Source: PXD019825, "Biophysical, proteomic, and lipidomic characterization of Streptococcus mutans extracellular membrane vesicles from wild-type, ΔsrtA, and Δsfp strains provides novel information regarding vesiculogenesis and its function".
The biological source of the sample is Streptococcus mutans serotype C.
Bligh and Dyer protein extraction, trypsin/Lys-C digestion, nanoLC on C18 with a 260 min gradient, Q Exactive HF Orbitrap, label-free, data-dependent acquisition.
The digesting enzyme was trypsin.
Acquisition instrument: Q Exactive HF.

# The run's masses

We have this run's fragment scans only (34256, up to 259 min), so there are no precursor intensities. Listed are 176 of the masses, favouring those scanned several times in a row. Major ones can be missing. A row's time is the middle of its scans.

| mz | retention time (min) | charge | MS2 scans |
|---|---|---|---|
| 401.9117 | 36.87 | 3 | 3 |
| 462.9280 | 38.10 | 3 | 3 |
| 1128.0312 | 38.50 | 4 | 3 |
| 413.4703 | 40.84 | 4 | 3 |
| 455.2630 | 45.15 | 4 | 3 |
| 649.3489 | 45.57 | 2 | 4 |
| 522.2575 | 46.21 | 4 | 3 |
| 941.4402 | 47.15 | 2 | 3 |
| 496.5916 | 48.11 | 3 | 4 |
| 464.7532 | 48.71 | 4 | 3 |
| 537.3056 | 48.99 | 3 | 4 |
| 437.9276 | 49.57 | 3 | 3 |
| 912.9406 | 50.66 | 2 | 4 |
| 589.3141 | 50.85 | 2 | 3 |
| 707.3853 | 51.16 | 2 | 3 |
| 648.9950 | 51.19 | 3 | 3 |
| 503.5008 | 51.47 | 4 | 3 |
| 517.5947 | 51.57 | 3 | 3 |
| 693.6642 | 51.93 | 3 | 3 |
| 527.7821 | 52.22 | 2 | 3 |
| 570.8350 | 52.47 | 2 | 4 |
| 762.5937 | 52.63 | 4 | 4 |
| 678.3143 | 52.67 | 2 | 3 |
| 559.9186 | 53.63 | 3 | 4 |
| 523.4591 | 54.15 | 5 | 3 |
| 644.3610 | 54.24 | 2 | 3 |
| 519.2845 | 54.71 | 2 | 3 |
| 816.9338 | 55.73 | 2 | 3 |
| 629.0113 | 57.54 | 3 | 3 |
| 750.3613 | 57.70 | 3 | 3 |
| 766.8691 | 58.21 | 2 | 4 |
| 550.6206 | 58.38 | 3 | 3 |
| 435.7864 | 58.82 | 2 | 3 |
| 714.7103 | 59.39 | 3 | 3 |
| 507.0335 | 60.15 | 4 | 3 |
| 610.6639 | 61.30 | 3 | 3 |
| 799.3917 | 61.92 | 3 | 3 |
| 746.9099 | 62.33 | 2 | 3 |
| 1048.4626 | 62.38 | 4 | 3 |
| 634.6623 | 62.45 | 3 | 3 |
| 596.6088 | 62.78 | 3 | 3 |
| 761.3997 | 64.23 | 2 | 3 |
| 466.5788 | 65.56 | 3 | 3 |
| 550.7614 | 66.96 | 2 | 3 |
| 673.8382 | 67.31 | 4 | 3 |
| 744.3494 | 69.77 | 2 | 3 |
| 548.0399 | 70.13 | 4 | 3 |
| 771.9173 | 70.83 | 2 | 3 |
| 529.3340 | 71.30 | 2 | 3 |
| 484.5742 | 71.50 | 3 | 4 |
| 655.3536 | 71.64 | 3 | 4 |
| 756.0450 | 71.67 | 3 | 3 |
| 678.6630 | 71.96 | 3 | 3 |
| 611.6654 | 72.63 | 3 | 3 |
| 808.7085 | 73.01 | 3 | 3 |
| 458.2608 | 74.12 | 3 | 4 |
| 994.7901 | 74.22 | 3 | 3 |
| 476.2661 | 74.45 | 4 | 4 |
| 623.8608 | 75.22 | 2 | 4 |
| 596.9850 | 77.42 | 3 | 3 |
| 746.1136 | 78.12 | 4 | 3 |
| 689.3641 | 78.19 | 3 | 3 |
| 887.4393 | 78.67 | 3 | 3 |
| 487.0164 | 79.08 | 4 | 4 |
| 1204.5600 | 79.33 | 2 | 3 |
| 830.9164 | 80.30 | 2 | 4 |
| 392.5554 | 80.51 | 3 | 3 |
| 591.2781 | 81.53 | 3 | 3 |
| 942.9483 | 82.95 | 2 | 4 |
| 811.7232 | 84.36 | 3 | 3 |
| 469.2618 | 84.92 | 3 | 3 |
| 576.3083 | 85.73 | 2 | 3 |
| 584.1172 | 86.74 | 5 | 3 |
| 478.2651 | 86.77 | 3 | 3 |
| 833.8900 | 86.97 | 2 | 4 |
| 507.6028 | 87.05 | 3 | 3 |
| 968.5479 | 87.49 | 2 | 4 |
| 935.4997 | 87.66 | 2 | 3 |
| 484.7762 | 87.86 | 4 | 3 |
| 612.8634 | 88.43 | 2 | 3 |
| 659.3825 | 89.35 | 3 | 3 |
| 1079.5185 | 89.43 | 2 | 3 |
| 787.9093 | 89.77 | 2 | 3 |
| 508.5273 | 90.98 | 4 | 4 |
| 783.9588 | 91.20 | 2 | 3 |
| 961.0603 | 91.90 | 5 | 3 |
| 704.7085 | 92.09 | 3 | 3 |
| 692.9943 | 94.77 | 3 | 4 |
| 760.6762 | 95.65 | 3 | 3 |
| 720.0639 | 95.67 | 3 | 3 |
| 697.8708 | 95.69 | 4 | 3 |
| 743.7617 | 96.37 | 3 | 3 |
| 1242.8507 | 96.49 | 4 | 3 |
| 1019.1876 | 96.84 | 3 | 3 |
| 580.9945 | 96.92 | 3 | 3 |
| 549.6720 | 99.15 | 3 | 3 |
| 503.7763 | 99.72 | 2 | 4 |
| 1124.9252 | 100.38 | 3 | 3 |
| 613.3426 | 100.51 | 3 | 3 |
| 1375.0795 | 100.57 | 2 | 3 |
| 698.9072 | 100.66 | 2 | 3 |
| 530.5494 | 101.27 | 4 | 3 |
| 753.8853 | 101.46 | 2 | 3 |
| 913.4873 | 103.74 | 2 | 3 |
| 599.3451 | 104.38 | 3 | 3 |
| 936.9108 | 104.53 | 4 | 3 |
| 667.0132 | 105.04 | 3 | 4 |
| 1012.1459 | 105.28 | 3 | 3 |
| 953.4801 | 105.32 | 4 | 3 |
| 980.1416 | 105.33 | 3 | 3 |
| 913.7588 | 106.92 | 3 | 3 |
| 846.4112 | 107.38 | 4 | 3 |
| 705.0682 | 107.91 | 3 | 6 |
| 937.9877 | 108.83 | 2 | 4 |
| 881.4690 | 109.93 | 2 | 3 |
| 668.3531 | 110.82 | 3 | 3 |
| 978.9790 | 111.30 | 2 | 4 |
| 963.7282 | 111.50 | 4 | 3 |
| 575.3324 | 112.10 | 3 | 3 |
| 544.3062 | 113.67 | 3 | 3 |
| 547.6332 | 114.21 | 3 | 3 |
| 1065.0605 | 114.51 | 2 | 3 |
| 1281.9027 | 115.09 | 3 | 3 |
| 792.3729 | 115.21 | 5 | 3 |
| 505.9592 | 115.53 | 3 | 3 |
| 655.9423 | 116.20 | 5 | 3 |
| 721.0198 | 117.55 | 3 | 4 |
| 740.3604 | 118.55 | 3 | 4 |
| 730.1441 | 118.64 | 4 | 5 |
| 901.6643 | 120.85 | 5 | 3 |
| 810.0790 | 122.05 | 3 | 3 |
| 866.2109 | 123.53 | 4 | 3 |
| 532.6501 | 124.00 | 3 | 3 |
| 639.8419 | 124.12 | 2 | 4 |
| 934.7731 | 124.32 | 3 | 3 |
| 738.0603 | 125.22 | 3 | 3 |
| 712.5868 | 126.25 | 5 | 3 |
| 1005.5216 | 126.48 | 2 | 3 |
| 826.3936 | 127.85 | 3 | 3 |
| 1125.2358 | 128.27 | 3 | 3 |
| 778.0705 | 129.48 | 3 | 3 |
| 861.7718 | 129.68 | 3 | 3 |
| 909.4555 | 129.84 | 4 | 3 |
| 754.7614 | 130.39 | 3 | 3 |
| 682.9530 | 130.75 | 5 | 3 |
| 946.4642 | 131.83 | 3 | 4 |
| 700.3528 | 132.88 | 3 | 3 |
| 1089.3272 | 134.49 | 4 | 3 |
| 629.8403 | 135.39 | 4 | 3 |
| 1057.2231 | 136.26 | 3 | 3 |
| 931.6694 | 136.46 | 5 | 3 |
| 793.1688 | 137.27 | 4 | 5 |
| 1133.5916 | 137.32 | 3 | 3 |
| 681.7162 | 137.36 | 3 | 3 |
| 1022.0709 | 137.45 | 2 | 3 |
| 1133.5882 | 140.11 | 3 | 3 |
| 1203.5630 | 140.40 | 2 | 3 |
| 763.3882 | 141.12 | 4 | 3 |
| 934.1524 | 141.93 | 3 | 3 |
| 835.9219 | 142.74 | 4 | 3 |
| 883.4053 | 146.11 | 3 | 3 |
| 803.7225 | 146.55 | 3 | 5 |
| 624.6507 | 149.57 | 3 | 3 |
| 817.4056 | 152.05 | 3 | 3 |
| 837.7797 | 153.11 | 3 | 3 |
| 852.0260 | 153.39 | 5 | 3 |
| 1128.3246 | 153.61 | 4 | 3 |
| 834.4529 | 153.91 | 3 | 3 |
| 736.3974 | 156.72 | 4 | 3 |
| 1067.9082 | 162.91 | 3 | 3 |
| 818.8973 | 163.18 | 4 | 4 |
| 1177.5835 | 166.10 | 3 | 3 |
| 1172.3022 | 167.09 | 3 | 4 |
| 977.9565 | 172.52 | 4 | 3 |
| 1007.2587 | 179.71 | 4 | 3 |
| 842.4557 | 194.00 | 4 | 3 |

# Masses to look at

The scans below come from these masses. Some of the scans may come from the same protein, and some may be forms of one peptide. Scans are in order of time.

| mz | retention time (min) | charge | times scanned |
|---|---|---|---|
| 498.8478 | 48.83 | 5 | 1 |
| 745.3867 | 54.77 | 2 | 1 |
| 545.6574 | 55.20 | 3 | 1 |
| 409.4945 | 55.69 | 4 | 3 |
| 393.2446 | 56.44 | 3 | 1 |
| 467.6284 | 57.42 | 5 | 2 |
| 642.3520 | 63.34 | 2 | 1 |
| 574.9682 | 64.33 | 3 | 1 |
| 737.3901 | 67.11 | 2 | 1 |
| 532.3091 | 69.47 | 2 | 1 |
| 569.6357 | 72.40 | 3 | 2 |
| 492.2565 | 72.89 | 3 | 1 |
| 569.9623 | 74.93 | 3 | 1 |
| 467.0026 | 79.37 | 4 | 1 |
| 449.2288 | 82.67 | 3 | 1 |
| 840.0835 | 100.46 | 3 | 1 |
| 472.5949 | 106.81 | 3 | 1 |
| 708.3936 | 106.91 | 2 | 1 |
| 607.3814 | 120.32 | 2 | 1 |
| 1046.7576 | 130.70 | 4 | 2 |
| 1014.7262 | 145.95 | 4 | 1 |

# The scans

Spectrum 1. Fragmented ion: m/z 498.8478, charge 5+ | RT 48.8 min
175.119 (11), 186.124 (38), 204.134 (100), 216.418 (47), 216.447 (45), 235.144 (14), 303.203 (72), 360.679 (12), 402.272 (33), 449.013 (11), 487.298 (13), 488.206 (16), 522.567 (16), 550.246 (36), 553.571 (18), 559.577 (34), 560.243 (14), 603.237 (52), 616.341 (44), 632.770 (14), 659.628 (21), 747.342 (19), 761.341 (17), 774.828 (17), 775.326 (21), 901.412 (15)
Top hit: RDTDDATHSHQFHQIEGLVVGK (confidence 0.90)
Peaks accounted for:
204.13 → y2
303.20 → y3
603.24 → b5
186.12 → y2-H2O
559.58 → b14+++
402.27 → y4
775.33 → b7
774.83 → b13++
488.21 → b4
632.77 → b11++

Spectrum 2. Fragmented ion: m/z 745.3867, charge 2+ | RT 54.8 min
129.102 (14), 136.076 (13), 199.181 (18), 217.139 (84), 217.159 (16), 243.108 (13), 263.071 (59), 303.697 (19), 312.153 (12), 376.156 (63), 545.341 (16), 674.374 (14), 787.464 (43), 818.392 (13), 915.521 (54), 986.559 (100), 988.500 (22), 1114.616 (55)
Top hit: M[Oxidation]DLQAQLEELRK (confidence 0.99)
Peaks accounted for:
986.56 → y8
376.16 → b3
263.07 → b2
1114.62 → y9
915.52 → y7
787.46 → y6
545.34 → y4
129.10 → y1-H2O
674.37 → y5
312.15 → b3-CH4SO

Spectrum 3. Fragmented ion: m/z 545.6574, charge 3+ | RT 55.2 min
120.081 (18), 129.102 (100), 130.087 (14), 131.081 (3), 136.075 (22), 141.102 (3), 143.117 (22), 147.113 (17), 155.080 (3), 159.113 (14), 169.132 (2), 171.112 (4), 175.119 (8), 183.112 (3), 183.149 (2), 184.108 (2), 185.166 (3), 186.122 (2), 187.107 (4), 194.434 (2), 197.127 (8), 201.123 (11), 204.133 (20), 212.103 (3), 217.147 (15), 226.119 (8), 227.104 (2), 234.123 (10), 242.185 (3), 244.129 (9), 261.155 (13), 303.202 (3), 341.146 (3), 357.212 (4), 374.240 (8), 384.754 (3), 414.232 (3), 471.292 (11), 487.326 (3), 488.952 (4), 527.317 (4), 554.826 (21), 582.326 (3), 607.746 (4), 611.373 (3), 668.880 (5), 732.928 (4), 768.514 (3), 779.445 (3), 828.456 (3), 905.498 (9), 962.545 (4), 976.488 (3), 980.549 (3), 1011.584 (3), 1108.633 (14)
Top hit: GLKDLPNELRPVVGK (confidence 0.99)
Peaks accounted for:
129.10 → y1-H2O
143.12 → a2
554.83 → y10++
204.13 → y2
147.11 → y1
130.09 → y1-NH3
1108.63 → y10
668.88 → y12++
171.11 → b2
187.11 → y2-NH3
732.93 → y13++
357.21 → int. LKD
488.95 → y13+++
527.32 → b5
341.15 → int. PNE
303.20 → y3
414.23 → b4
1011.58 → y9
141.10 → b3-H2O++
611.37 → y11++
768.51 → y7
384.75 → y7++
186.12 → y2-H2O
Likely also present: SVGPYSTITQQPLGGK (3+, m/z 544.96): b3 244.13, y3 261.16, y4 374.24, y5 471.29, y8 828.46

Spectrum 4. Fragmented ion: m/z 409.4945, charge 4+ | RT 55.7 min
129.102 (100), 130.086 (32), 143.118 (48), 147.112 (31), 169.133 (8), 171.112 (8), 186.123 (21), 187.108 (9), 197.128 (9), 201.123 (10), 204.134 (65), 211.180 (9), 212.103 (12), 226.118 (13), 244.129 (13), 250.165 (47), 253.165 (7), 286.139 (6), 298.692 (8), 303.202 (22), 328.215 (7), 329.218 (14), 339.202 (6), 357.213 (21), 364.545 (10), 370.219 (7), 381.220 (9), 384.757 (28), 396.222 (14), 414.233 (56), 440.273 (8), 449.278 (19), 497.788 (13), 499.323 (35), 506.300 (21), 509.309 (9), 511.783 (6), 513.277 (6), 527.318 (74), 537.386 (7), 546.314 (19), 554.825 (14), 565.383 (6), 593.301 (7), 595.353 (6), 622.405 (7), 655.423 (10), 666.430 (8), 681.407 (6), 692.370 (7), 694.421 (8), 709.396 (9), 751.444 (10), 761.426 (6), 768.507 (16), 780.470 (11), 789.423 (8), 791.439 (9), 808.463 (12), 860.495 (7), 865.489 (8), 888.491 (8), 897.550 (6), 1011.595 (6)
Same neutral mass as scan 3, in a different charge state and at about the same time. The peaks in common include that scan's b5, y1, y2, y3, y7, y7++, y9 and y10++.
Top hit: GLKDLPNELRPVVGK (confidence 0.99)
Peaks accounted for:
129.10 → y1-H2O
527.32 → b5
204.13 → y2
414.23 → b4
143.12 → a2
250.17 → y5++
499.32 → y5
130.09 → y1-NH3
147.11 → y1
384.76 → y7++
303.20 → y3
357.21 → int. LKD
186.12 → y2-H2O
506.30 → y9++
449.28 → y8++
546.31 → y10-NH3++
768.51 → y7
554.83 → y10++
396.22 → b4-H2O
244.13 → int. KD
497.79 → y9-NH3++
212.10 → int. PN
780.47 → y14-H2O++
655.42 → y6
197.13 → int. PV
187.11 → y2-NH3
509.31 → b5-H2O
171.11 → b2
440.27 → y8-H2O++
169.13 → int. PV-CO
328.22 → y6++
370.22 → y10+++
1011.60 → y9
897.55 → y8
513.28 → int. NELR

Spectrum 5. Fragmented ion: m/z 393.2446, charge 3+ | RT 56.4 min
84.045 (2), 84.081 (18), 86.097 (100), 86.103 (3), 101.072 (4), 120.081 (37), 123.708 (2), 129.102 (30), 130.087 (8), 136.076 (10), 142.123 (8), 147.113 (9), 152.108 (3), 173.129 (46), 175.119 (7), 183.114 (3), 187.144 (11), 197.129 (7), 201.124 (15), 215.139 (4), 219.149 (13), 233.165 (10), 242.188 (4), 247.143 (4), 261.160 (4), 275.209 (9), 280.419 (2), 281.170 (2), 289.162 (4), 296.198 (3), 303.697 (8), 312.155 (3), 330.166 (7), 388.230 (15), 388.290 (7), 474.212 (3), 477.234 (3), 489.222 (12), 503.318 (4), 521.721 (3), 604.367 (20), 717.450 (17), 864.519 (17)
Top hit: ITVFLTDLKK (confidence 0.99)
Peaks accounted for:
86.10 → imm L/I
173.13 → int. TV-CO
120.08 → imm F
129.10 → y1-H2O
604.37 → y5
84.08 → imm K-NH3
717.45 → y6
864.52 → y7
201.12 → int. TV
219.15 → int. VF-CO
187.14 → a2
233.17 → int. FL-CO
147.11 → y1
275.21 → y2
130.09 → y1-NH3
330.17 → int. LTD
388.29 → y3
197.13 → b2-H2O
247.14 → int. VF
215.14 → b2
503.32 → y4
242.19 → int. LK
261.16 → int. FL
312.16 → int. LTD-H2O
296.20 → b3-H2O
183.11 → int. TV-H2O
477.23 → int. FLTD

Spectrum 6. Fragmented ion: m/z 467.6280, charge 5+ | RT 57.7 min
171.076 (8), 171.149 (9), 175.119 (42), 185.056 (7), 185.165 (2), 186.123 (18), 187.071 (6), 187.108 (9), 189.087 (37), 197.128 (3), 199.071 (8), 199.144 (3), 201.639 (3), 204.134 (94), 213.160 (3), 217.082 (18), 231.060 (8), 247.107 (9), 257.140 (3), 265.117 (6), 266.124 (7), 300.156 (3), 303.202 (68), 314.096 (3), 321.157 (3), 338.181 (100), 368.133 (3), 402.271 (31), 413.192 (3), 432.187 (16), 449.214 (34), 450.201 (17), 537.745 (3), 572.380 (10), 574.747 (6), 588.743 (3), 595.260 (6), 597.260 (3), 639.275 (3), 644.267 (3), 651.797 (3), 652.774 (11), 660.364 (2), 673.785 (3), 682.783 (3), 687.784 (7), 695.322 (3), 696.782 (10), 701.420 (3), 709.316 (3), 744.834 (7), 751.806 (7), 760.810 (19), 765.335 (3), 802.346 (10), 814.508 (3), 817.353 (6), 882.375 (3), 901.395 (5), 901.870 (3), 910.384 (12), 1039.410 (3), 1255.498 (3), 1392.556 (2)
Compared with scan 1, this peptide measures about 156.10 Da lighter. Shared peaks include scan 1's y2, y3 and y4. Moved by the same mass, divided by the ion's charge: that scan's b13++ to 696.78 (b12++ here).
Top hit: DTDDATHSHQFHQIEGLVVGK (confidence 0.99)
Peaks accounted for:
204.13 → y2
303.20 → y3
189.09 → a2
402.27 → y4
760.81 → b13++
186.12 → y2-H2O
217.08 → b2
910.38 → b16++
572.38 → y6
696.78 → b12++
187.11 → y2-NH3
171.15 → int. VV-CO
199.07 → b2-H2O
231.06 → int. DD
266.12 → int. HQ
751.81 → b13-H2O++
187.07 → int. DA
817.35 → b14++
199.14 → int. VV
314.10 → b3-H2O
201.64 → y4++
413.19 → int. HQF
300.16 → int. IEG
701.42 → y7
1255.50 → b11
901.87 → b16-NH3++
213.16 → int. LV
814.51 → y8
1392.56 → b12
185.17 → int. LV-CO

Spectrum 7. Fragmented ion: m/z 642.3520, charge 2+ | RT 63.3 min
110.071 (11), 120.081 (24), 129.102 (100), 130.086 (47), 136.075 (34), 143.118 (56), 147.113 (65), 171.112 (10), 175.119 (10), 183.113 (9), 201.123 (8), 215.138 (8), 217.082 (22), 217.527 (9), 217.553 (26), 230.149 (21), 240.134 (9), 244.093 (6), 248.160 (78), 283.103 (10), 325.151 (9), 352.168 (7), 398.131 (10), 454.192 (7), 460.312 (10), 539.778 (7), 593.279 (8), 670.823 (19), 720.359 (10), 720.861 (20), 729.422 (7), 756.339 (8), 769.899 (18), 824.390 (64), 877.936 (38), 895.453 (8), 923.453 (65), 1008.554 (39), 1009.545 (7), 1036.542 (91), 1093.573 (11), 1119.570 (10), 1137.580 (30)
Top hit: [Gln->pyro-Glu]-QVNEVRDVLTK (confidence 0.99)
Peaks accounted for:
129.10 → y1-H2O
1036.54 → b9
248.16 → y2
147.11 → y1
923.45 → b8
824.39 → b7
130.09 → y1-NH3
1137.58 → b10
230.15 → y2-H2O
1119.57 → b10-H2O
460.31 → y4
183.11 → a2
325.15 → b3
215.14 → int. LT
454.19 → b4
244.09 → int. NE

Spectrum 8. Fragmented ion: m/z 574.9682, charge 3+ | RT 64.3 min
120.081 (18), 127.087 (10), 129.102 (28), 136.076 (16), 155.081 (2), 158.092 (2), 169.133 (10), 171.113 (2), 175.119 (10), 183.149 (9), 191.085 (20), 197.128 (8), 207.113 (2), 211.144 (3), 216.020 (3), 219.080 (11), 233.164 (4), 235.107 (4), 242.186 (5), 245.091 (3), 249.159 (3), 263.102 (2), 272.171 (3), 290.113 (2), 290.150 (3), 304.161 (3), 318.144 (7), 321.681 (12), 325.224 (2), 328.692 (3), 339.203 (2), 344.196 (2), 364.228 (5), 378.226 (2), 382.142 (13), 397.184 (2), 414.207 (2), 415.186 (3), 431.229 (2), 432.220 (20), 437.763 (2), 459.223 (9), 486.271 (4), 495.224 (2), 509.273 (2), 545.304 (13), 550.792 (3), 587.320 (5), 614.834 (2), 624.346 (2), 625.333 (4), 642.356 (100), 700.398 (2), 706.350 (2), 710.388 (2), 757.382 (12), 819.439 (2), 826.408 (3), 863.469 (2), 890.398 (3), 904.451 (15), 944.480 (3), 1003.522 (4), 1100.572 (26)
Top hit: M[Oxidation]AYLKPVFDPIQER (confidence 0.99)
Peaks accounted for:
642.36 → y5
1100.57 → y9
191.09 → a2
432.22 → y3
120.08 → imm F
136.08 → imm Y
904.45 → y7
545.30 → y4
382.14 → b3
321.68 → y5++
757.38 → y6
219.08 → b2
175.12 → y1
169.13 → int. PV-CO
183.15 → int. PI-CO
459.22 → int. PVFD
197.13 → int. PV
318.14 → b3-CH4SO
242.19 → int. LK
625.33 → y5-NH3
1003.52 → y8
235.11 → int. AY
211.14 → int. PI
304.16 → y2
550.79 → y9++
431.23 → b4-CH4SO
495.22 → b4
339.20 → int. PIQ
263.10 → int. FD
155.08 → b2-CH4SO
614.83 → y10++
158.09 → y1-NH3
344.20 → int. PVF
414.21 → y3-H2O
624.35 → y5-H2O
325.22 → int. KPV
819.44 → b7
207.11 → int. AY-CO

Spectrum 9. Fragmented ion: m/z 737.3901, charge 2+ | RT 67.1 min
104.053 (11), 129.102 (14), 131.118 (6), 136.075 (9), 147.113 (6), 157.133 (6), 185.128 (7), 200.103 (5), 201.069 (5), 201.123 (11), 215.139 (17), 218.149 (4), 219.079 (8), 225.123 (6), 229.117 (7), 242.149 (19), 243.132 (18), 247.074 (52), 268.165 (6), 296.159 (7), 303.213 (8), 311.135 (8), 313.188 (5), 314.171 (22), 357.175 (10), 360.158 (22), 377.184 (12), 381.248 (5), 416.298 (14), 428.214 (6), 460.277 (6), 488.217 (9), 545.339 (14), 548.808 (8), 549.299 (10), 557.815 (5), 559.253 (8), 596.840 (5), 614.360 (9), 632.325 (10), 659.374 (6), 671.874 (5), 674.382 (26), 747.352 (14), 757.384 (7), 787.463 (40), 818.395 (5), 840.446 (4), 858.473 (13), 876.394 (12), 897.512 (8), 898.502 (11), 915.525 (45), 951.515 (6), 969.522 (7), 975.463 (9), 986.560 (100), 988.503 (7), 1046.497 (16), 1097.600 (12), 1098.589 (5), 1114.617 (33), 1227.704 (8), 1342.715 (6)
Relative to scan 2, the neutral mass is about 15.99 Da lighter. The peaks in common include that scan's y4, y5, y6, y7, y8 and y9. Moved by the same mass: scan 2's b2 to 247.07, b3 to 360.16.
Top hit: MDLQAQLEELRK (confidence 0.99)
Peaks accounted for:
986.56 → y8
247.07 → b2
915.53 → y7
787.46 → y6
1114.62 → y9
674.38 → y5
360.16 → b3
242.15 → int. LQ
243.13 → int. LE
215.14 → int. LE-CO
416.30 → y3
129.10 → y1-H2O
545.34 → y4
1097.60 → y9-NH3
104.05 → imm M
201.12 → int. DL-CO
898.50 → y7-NH3
357.18 → int. DLQ
549.30 → y9-NH3++
614.36 → y10++
488.22 → b4
897.51 → y7-H2O
303.21 → y2
219.08 → a2
1227.70 → y10
548.81 → y9-H2O++
559.25 → b5
229.12 → int. DL
147.11 → y1
225.12 → int. LE-H2O
428.21 → int. DLQA
313.19 → int. LQA
200.10 → int. QA
557.82 → y9++
671.87 → y11++

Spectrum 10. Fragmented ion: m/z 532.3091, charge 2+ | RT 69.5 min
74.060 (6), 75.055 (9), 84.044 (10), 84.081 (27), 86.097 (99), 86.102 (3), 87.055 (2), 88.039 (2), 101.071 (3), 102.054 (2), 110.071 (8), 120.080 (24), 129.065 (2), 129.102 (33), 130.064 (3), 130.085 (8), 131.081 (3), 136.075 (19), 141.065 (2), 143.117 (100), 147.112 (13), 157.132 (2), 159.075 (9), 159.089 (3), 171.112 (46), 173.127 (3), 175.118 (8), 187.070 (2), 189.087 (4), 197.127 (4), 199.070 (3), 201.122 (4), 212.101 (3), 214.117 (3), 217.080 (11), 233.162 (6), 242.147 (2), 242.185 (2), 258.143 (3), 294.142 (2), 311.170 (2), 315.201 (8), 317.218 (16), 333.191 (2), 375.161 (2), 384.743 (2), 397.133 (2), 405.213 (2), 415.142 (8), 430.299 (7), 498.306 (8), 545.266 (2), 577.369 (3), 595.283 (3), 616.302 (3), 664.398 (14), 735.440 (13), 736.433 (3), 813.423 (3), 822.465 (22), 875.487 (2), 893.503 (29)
Top hit: GIASASFLGIK (confidence 0.99)
Peaks accounted for:
143.12 → a2
86.10 → imm L/I
171.11 → b2
129.10 → y1-H2O
893.50 → y9
84.08 → imm K-NH3
120.08 → imm F
822.47 → y8
317.22 → y3
664.40 → y6
147.11 → y1
735.44 → y7
159.08 → int. AS
130.09 → y1-NH3
430.30 → y4
131.08 → int. AS-CO
616.30 → b7-H2O
577.37 → y5
242.15 → b3
875.49 → y9-H2O
242.19 → y2-H2O
405.21 → int. SFLG
311.17 → b4-H2O
141.07 → int. AS-H2O

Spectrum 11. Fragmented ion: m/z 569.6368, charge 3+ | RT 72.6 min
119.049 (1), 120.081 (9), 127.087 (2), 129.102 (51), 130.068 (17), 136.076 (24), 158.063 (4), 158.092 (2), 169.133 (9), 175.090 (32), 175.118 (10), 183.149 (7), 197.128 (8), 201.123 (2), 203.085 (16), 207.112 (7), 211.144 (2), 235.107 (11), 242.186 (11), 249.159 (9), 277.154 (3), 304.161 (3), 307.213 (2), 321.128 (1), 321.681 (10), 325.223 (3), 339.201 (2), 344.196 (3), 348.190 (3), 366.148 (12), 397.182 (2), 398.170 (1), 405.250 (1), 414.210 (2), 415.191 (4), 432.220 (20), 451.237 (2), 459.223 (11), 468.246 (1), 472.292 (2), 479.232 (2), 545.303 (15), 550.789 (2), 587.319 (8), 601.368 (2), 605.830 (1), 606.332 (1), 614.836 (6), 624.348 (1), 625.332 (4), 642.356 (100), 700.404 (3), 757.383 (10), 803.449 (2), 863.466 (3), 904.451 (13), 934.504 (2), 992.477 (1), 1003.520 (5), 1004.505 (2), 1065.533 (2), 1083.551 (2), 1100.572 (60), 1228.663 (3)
Compared with scan 8, the neutral mass is about 15.99 Da lighter. The peaks in common include scan 8's y5, y5++, y6, y7, y8, y9, y9++ and y10++. Moved by the same mass: that scan's b2 to 203.09, b3 to 366.15, b4 to 479.23, b7 to 803.45.
Top hit: MAYLKPVFDPIQER (confidence 0.99)
Peaks accounted for:
642.36 → y5
1100.57 → y9
175.09 → a2
136.08 → imm Y
432.22 → y3
203.09 → b2
545.30 → y4
904.45 → y7
366.15 → b3
235.11 → int. AY
242.19 → int. LK
459.22 → int. PVFD
175.12 → y1
757.38 → y6
321.68 → y5++
249.16 → int. YL-CO
120.08 → imm F
169.13 → int. PV-CO
197.13 → int. PV
183.15 → int. PI-CO
207.11 → int. AY-CO
614.84 → y10++
1003.52 → y8
625.33 → y5-NH3
415.19 → y3-NH3
348.19 → int. AYL
344.20 → int. PVF
304.16 → y2
277.15 → int. YL
325.22 → int. KPV
1228.66 → y10
479.23 → b4
550.79 → y9++
339.20 → int. PIQ
158.09 → y1-NH3
1065.53 → b9
451.24 → a4
1083.55 → y9-NH3
414.21 → y3-H2O
472.29 → int. KPVF
211.14 → int. PI
803.45 → b7
468.25 → int. PIQE
405.25 → int. YLK
606.33 → y10-H2O++ 13C
624.35 → y5-H2O
605.83 → y10-H2O++

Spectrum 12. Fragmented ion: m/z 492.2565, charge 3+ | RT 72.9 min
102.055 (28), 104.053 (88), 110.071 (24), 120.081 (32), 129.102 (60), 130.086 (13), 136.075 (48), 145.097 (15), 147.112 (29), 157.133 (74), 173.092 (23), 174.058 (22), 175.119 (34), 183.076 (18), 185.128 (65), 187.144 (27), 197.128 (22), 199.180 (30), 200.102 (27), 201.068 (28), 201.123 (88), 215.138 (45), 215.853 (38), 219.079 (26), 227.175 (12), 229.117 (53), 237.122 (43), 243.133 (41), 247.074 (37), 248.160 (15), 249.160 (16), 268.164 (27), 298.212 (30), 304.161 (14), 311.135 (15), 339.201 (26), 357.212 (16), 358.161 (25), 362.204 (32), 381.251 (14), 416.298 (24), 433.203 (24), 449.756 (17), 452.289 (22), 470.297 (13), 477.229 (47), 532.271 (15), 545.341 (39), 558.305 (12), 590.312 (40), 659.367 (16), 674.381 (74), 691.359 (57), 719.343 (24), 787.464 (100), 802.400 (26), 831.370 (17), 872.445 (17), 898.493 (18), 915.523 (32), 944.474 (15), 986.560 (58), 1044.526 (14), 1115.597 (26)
Compared with scan 9, this peptide measures about 0.98 Da heavier. Recurring here: scan 9's b2, y1, y3, y4, y5, y6, y7 and y8. Shifted by that mass, divided by the ion's charge: that scan's y9 to 1115.60, y9++ to 558.31.
Top hit: MDLQ[Deamidated]AQLEELRK (confidence 0.99)
Peaks accounted for:
787.46 → y6
104.05 → imm M
674.38 → y5
129.10 → y1-H2O
986.56 → y8
545.34 → y4
247.07 → b2
915.52 → y7
147.11 → y1
102.06 → imm E
219.08 → a2
1115.60 → y9
358.16 → int. DLQ[Deamidated]
416.30 → y3
898.49 → y7-NH3
449.76 → y7-NH3++
130.09 → y1-NH3
558.31 → y9++

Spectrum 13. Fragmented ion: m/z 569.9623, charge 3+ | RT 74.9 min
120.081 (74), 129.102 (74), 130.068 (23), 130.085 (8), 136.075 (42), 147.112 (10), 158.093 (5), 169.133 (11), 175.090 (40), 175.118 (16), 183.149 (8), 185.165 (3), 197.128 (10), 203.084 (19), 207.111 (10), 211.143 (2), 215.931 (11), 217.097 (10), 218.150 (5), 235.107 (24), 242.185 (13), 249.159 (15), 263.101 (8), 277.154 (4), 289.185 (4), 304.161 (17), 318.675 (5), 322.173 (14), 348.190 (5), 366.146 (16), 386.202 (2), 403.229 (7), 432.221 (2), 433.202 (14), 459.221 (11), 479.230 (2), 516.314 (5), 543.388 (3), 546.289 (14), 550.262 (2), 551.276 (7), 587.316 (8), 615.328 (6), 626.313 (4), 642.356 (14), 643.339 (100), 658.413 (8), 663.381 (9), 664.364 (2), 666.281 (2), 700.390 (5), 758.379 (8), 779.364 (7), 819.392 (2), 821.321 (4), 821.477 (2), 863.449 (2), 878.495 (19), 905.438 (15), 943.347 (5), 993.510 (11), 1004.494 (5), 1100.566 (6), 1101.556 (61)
Relative to scan 11, this peptide measures about 0.98 Da heavier. Recurring here: that scan's b2, b3, b4, y1 and y2. Shifted by that mass, divided by the ion's charge: scan 11's y3 to 433.20, y4 to 546.29, y5 to 643.34, y5++ to 322.17, y7 to 905.44.
Top hit: MAYLKPVFDPIQ[Deamidated]ER (confidence 0.99)
Peaks accounted for:
643.34 → y5
120.08 → imm F
1101.56 → y9
136.08 → imm Y
175.09 → a2
235.11 → int. AY
203.08 → b2
304.16 → y2
366.15 → b3
175.12 → y1
905.44 → y7
249.16 → int. YL-CO
322.17 → y5++
433.20 → y3
546.29 → y4
242.19 → int. LK
169.13 → int. PV-CO
459.22 → int. PVFD
197.13 → int. PV
207.11 → int. AY-CO
263.10 → int. FD
183.15 → int. PI-CO
551.28 → y9++
615.33 → y10++
1004.49 → y8
158.09 → y1-NH3
348.19 → int. AYL
626.31 → y5-NH3
277.15 → int. YL
479.23 → b4
211.14 → int. PI

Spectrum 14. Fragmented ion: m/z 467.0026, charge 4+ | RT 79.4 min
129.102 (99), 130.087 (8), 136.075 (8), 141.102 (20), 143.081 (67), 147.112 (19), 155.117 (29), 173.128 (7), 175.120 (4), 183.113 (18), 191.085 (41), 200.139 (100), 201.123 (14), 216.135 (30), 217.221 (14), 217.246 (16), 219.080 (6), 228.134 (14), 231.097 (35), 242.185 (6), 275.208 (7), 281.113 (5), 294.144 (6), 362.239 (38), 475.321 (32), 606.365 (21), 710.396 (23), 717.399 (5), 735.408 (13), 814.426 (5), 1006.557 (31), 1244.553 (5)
Top hit: NISMGDLKGTLEMISKK (confidence 0.99)
Peaks accounted for:
200.14 → a2
129.10 → y1-H2O
191.09 → int. SM-CO
362.24 → y3
475.32 → y4
1006.56 → y9
216.14 → int. SK
710.40 → y13++
606.37 → y5
147.11 → y1
183.11 → int. IS-H2O
228.13 → b2
201.12 → int. IS
735.41 → y6
130.09 → y1-NH3
275.21 → y2
173.13 → int. IS-CO
219.08 → int. SM
242.19 → int. LK
717.40 → y6-H2O

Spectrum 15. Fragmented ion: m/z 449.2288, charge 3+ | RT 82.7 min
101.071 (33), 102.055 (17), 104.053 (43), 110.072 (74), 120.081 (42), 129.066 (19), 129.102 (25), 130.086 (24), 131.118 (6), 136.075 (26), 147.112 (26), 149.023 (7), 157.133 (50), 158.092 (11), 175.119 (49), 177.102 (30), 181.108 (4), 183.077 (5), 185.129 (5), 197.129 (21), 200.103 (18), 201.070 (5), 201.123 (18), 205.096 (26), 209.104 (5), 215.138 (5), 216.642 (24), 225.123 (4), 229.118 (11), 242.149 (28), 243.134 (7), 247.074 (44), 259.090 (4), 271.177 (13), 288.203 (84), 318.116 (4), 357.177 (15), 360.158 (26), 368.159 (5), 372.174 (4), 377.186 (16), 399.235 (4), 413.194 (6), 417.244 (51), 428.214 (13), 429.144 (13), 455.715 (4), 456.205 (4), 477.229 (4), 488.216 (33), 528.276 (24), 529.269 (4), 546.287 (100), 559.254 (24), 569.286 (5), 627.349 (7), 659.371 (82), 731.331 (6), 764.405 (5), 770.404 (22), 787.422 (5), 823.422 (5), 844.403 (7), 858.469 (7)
Compared with scan 9, the neutral mass is about 128.10 Da lighter. Recurring here: scan 9's b2, b3, b4 and b5. Shifted by that mass: scan 9's y3 to 288.20 (y2 here), y4 to 417.24 (y3 here), y5 to 546.29 (y4 here), y6 to 659.37 (y5 here), y7 to 787.42 (y6 here).
Top hit: MDLQAQLEELR (confidence 0.99)
Peaks accounted for:
546.29 → y4
288.20 → y2
659.37 → y5
417.24 → y3
175.12 → y1
247.07 → b2
104.05 → imm M
101.07 → imm Q
488.22 → b4
242.15 → int. LQ
360.16 → b3
559.25 → b5
528.28 → y4-H2O
770.40 → y6-NH3
200.10 → int. QA
201.12 → int. DL-CO
102.06 → imm E
357.18 → int. DLQ
428.21 → int. DLQA
271.18 → y2-NH3
158.09 → y1-NH3
229.12 → int. DL
243.13 → int. LE
858.47 → y7
215.14 → int. LE-CO
787.42 → y6
399.24 → y3-H2O
259.09 → int. EE
372.17 → int. LEE
225.12 → int. LE-H2O

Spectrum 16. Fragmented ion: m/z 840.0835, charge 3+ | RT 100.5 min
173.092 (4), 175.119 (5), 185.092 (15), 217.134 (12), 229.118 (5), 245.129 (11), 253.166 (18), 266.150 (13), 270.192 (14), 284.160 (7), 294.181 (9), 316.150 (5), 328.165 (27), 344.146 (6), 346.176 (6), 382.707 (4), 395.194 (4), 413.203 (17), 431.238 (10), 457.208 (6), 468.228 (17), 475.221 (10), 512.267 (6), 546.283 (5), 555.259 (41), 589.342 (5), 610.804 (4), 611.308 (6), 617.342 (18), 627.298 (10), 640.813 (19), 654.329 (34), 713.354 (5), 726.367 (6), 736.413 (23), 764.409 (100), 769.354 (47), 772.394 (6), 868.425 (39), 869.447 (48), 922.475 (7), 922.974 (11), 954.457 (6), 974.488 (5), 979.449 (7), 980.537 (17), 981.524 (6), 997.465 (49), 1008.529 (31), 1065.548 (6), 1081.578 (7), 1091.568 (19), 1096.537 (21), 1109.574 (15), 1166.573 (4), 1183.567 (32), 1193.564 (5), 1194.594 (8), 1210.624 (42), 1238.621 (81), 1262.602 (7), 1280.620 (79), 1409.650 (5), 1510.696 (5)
Top hit: LRPSYFPFTEPSVEVDVSC[Propionamide]FK (confidence 0.90)
Peaks accounted for:
764.41 → b6
1238.62 → b10
1280.62 → y11
997.47 → y8
769.35 → y6
1210.62 → a10
555.26 → y4
868.43 → y7
654.33 → y5
1183.57 → y10
1008.53 → b8
328.17 → int. PFT-H2O
736.41 → a6
1096.54 → y9
640.81 → y11++
1091.57 → b9-H2O
253.17 → b2-NH3
617.34 → b5
980.54 → a8
413.20 → int. EPSV
468.23 → y3
185.09 → int. PS
1109.57 → b9
270.19 → b2
266.15 → int. PSV-H2O
217.13 → int. FP-CO
245.13 → int. FP
627.30 → int. PSVEVD
431.24 → b7++
475.22 → int. PFTE
294.18 → y2
284.16 → int. PSV
1081.58 → a9
979.45 → y8-H2O
1262.60 → y11-H2O
344.15 → int. EVD
346.18 → int. PFT
611.31 → b10-H2O++ 13C
1510.70 → y13
229.12 → int. VE
546.28 → b9-H2O++
175.12 → b3-H2O++
1409.65 → y12
316.15 → int. SVE
589.34 → a5
382.71 → b6++
610.80 → b10-H2O++

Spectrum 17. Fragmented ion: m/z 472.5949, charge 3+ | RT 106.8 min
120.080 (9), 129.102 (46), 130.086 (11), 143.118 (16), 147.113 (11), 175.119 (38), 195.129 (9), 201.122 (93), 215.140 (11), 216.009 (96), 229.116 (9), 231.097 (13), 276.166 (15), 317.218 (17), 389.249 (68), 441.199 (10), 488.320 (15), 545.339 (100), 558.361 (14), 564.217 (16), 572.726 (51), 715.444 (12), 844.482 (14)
Top hit: DLTELEGLGVLTR (confidence 0.99)
Peaks accounted for:
545.34 → y5
201.12 → a2
389.25 → y3
175.12 → y1
276.17 → y2
488.32 → y4
844.48 → y8
231.10 → int. TE
715.44 → y7
215.14 → int. LT
441.20 → b4-H2O
229.12 → b2
195.13 → y3++

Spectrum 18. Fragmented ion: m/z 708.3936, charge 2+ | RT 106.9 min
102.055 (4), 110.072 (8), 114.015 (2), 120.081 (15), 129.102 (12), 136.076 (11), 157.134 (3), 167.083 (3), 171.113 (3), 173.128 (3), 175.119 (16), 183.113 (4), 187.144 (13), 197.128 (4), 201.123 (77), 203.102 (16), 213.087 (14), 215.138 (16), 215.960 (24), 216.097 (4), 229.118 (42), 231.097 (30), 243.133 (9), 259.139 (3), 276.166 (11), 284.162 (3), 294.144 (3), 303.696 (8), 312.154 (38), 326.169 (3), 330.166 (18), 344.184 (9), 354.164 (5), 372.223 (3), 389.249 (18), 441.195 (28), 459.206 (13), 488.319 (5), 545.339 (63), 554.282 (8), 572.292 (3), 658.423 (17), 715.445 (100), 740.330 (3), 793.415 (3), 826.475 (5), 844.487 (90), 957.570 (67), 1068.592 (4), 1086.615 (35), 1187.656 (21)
Same neutral mass as scan 17, at another charge and at about the same time. Shared peaks include scan 17's b2, y1, y2, y3, y4, y5, y7 and y8.
Top hit: DLTELEGLGVLTR (confidence 0.99)
Peaks accounted for:
715.45 → y7
844.49 → y8
201.12 → a2
957.57 → y9
545.34 → y5
229.12 → b2
312.15 → b3-H2O
1086.62 → y10
231.10 → int. TE
441.20 → b4-H2O
1187.66 → y11
389.25 → y3
330.17 → b3
658.42 → y6
203.10 → int. TE-CO
175.12 → y1
215.14 → int. LT
213.09 → int. TE-H2O
459.21 → b4
187.14 → int. LT-CO
276.17 → y2
344.18 → int. LTE
243.13 → int. EL
554.28 → b5-H2O
488.32 → y4
826.48 → y8-H2O
197.13 → int. LT-H2O
102.06 → imm E
326.17 → int. LTE-H2O
572.29 → b5
259.14 → y2-NH3
372.22 → y3-NH3
171.11 → int. GL

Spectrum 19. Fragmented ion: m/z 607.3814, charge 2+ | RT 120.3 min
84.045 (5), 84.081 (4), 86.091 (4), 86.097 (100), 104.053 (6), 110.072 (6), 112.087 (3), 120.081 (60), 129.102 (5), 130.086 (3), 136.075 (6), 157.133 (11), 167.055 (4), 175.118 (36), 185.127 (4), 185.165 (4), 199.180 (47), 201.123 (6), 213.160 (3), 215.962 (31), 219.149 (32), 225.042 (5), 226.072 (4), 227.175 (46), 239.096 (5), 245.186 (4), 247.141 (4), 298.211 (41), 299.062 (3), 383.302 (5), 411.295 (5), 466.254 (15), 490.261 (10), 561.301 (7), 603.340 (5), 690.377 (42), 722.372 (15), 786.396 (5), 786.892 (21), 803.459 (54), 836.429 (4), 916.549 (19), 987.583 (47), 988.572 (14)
Top hit: LLAILSLLSDR (confidence 0.99)
Peaks accounted for:
86.10 → imm L/I
803.46 → y7
199.18 → a2
987.58 → y9
227.18 → b2
690.38 → y6
298.21 → b3
175.12 → y1
916.55 → y8
157.13 → int. LA-CO
490.26 → y4
201.12 → int. LS
411.30 → b4
603.34 → y5
383.30 → a4
185.13 → int. LA
112.09 → imm R-NH3

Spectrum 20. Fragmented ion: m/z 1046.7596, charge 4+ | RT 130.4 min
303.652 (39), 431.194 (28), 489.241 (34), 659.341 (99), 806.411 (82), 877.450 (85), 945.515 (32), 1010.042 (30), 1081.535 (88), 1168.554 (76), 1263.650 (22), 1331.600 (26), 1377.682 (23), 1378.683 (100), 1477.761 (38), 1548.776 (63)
Top hit: KTGWIEILGAGMVHPSVLEMSGVDSEEYSGFAFGLGQER (confidence 0.60)
Peaks accounted for:
659.34 → y6
1081.54 → y10
877.45 → y8
806.41 → y7
1168.55 → y11
489.24 → y4
945.52 → b18++
1010.04 → b19++

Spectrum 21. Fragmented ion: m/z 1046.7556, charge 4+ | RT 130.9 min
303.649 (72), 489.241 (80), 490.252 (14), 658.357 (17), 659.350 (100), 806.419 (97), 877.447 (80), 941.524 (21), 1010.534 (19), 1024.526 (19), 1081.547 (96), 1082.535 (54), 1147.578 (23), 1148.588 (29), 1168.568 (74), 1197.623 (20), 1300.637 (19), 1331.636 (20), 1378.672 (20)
Top hit: KTGWIEILGAGMVHPSVLEMSGVDSEEYSGFAFGLGQER (confidence 0.60)
Peaks accounted for:
659.35 → y6
806.42 → y7
1081.55 → y10
489.24 → y4
877.45 → y8
1168.57 → y11
1147.58 → b22++
1331.64 → y12
1024.53 → y9

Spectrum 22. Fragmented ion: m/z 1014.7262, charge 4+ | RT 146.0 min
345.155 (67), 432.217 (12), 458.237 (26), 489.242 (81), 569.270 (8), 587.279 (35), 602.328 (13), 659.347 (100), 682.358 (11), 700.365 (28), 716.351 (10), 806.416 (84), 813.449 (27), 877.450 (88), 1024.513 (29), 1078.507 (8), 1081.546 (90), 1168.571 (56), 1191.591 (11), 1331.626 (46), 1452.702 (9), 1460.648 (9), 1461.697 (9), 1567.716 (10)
Top hit: TGWIEILGAGMVHPSVLEMSGVDSEEYSGFAFGLGQER (confidence 0.90)
Peaks accounted for:
659.35 → y6
1081.55 → y10
877.45 → y8
806.42 → y7
489.24 → y4
345.16 → b3
1168.57 → y11
1331.63 → y12
587.28 → b5
1024.51 → y9
700.37 → b6
813.45 → b7
458.24 → b4
602.33 → y5
432.22 → y3
682.36 → b6-H2O
569.27 → b5-H2O

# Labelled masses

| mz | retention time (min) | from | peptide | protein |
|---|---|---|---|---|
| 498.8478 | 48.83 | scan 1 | RDTDDATHSHQFHQIEGLVVGK | pheS |
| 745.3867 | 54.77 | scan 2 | M[Oxidation]DLQAQLEELRK | pheS |
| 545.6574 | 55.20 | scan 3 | GLKDLPNELRPVVGK | pheS |
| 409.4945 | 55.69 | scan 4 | GLKDLPNELRPVVGK | pheS |
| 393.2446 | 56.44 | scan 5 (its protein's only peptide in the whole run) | ITVFLTDLKK | Winged helix-turn-helix transcriptional regulator (A0AAX1K4B8) (rests on one peptide) |
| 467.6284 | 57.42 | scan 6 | DTDDATHSHQFHQIEGLVVGK | pheS |
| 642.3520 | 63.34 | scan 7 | [Gln->pyro-Glu]-QVNEVRDVLTK | pheS |
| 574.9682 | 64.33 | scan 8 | M[Oxidation]AYLKPVFDPIQER | yidC2 |
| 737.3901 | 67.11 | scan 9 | MDLQAQLEELRK | pheS |
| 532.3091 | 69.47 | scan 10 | GIASASFLGIK | yidC2 |
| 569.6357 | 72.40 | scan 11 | MAYLKPVFDPIQER | yidC2 |
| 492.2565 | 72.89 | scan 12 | MDLQ[Deamidated]AQLEELRK | pheS |
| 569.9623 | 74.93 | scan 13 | MAYLKPVFDPIQ[Deamidated]ER | yidC2 |
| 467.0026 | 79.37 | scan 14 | NISMGDLKGTLEMISKK | pheS |
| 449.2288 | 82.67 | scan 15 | MDLQAQLEELR | pheS |
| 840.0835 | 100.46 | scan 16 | LRPSYFPFTEPSVEVDVSC[Propionamide]FK | pheS |
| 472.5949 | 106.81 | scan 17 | DLTELEGLGVLTR | lacR |
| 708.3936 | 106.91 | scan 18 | DLTELEGLGVLTR | lacR |
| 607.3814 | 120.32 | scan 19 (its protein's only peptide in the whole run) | LLAILSLLSDR | YafY family transcriptional regulator (A0AAX1K2P7) (rests on one peptide) |
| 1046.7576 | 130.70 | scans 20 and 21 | KTGWIEILGAGMVHPSVLEMSGVDSEEYSGFAFGLGQER (uncertain) | pheS (or a close relative), if the peptide is right |
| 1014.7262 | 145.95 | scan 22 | TGWIEILGAGMVHPSVLEMSGVDSEEYSGFAFGLGQER | pheS (or a close relative) |

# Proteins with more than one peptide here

- Scans 1, 2, 3, 4, 6, 7, 9, 12, 14, 15, 16 and 22: 9 peptides of Phenylalanine--tRNA ligase alpha subunit (pheS, Q8CWX1). These scans cover residues 1-12, 49-74, 204-242, 252-272 and 284-321 of its 347 residues. 1 of the peptides could also come from a close relative. Scans 20 and 21 may belong here too.
- Scans 8, 10, 11 and 13: 2 peptides of Membrane protein insertase YidC 2 (yidC2, Q8DSP8). These scans cover residues 94-107 and 163-173 of its 310 residues.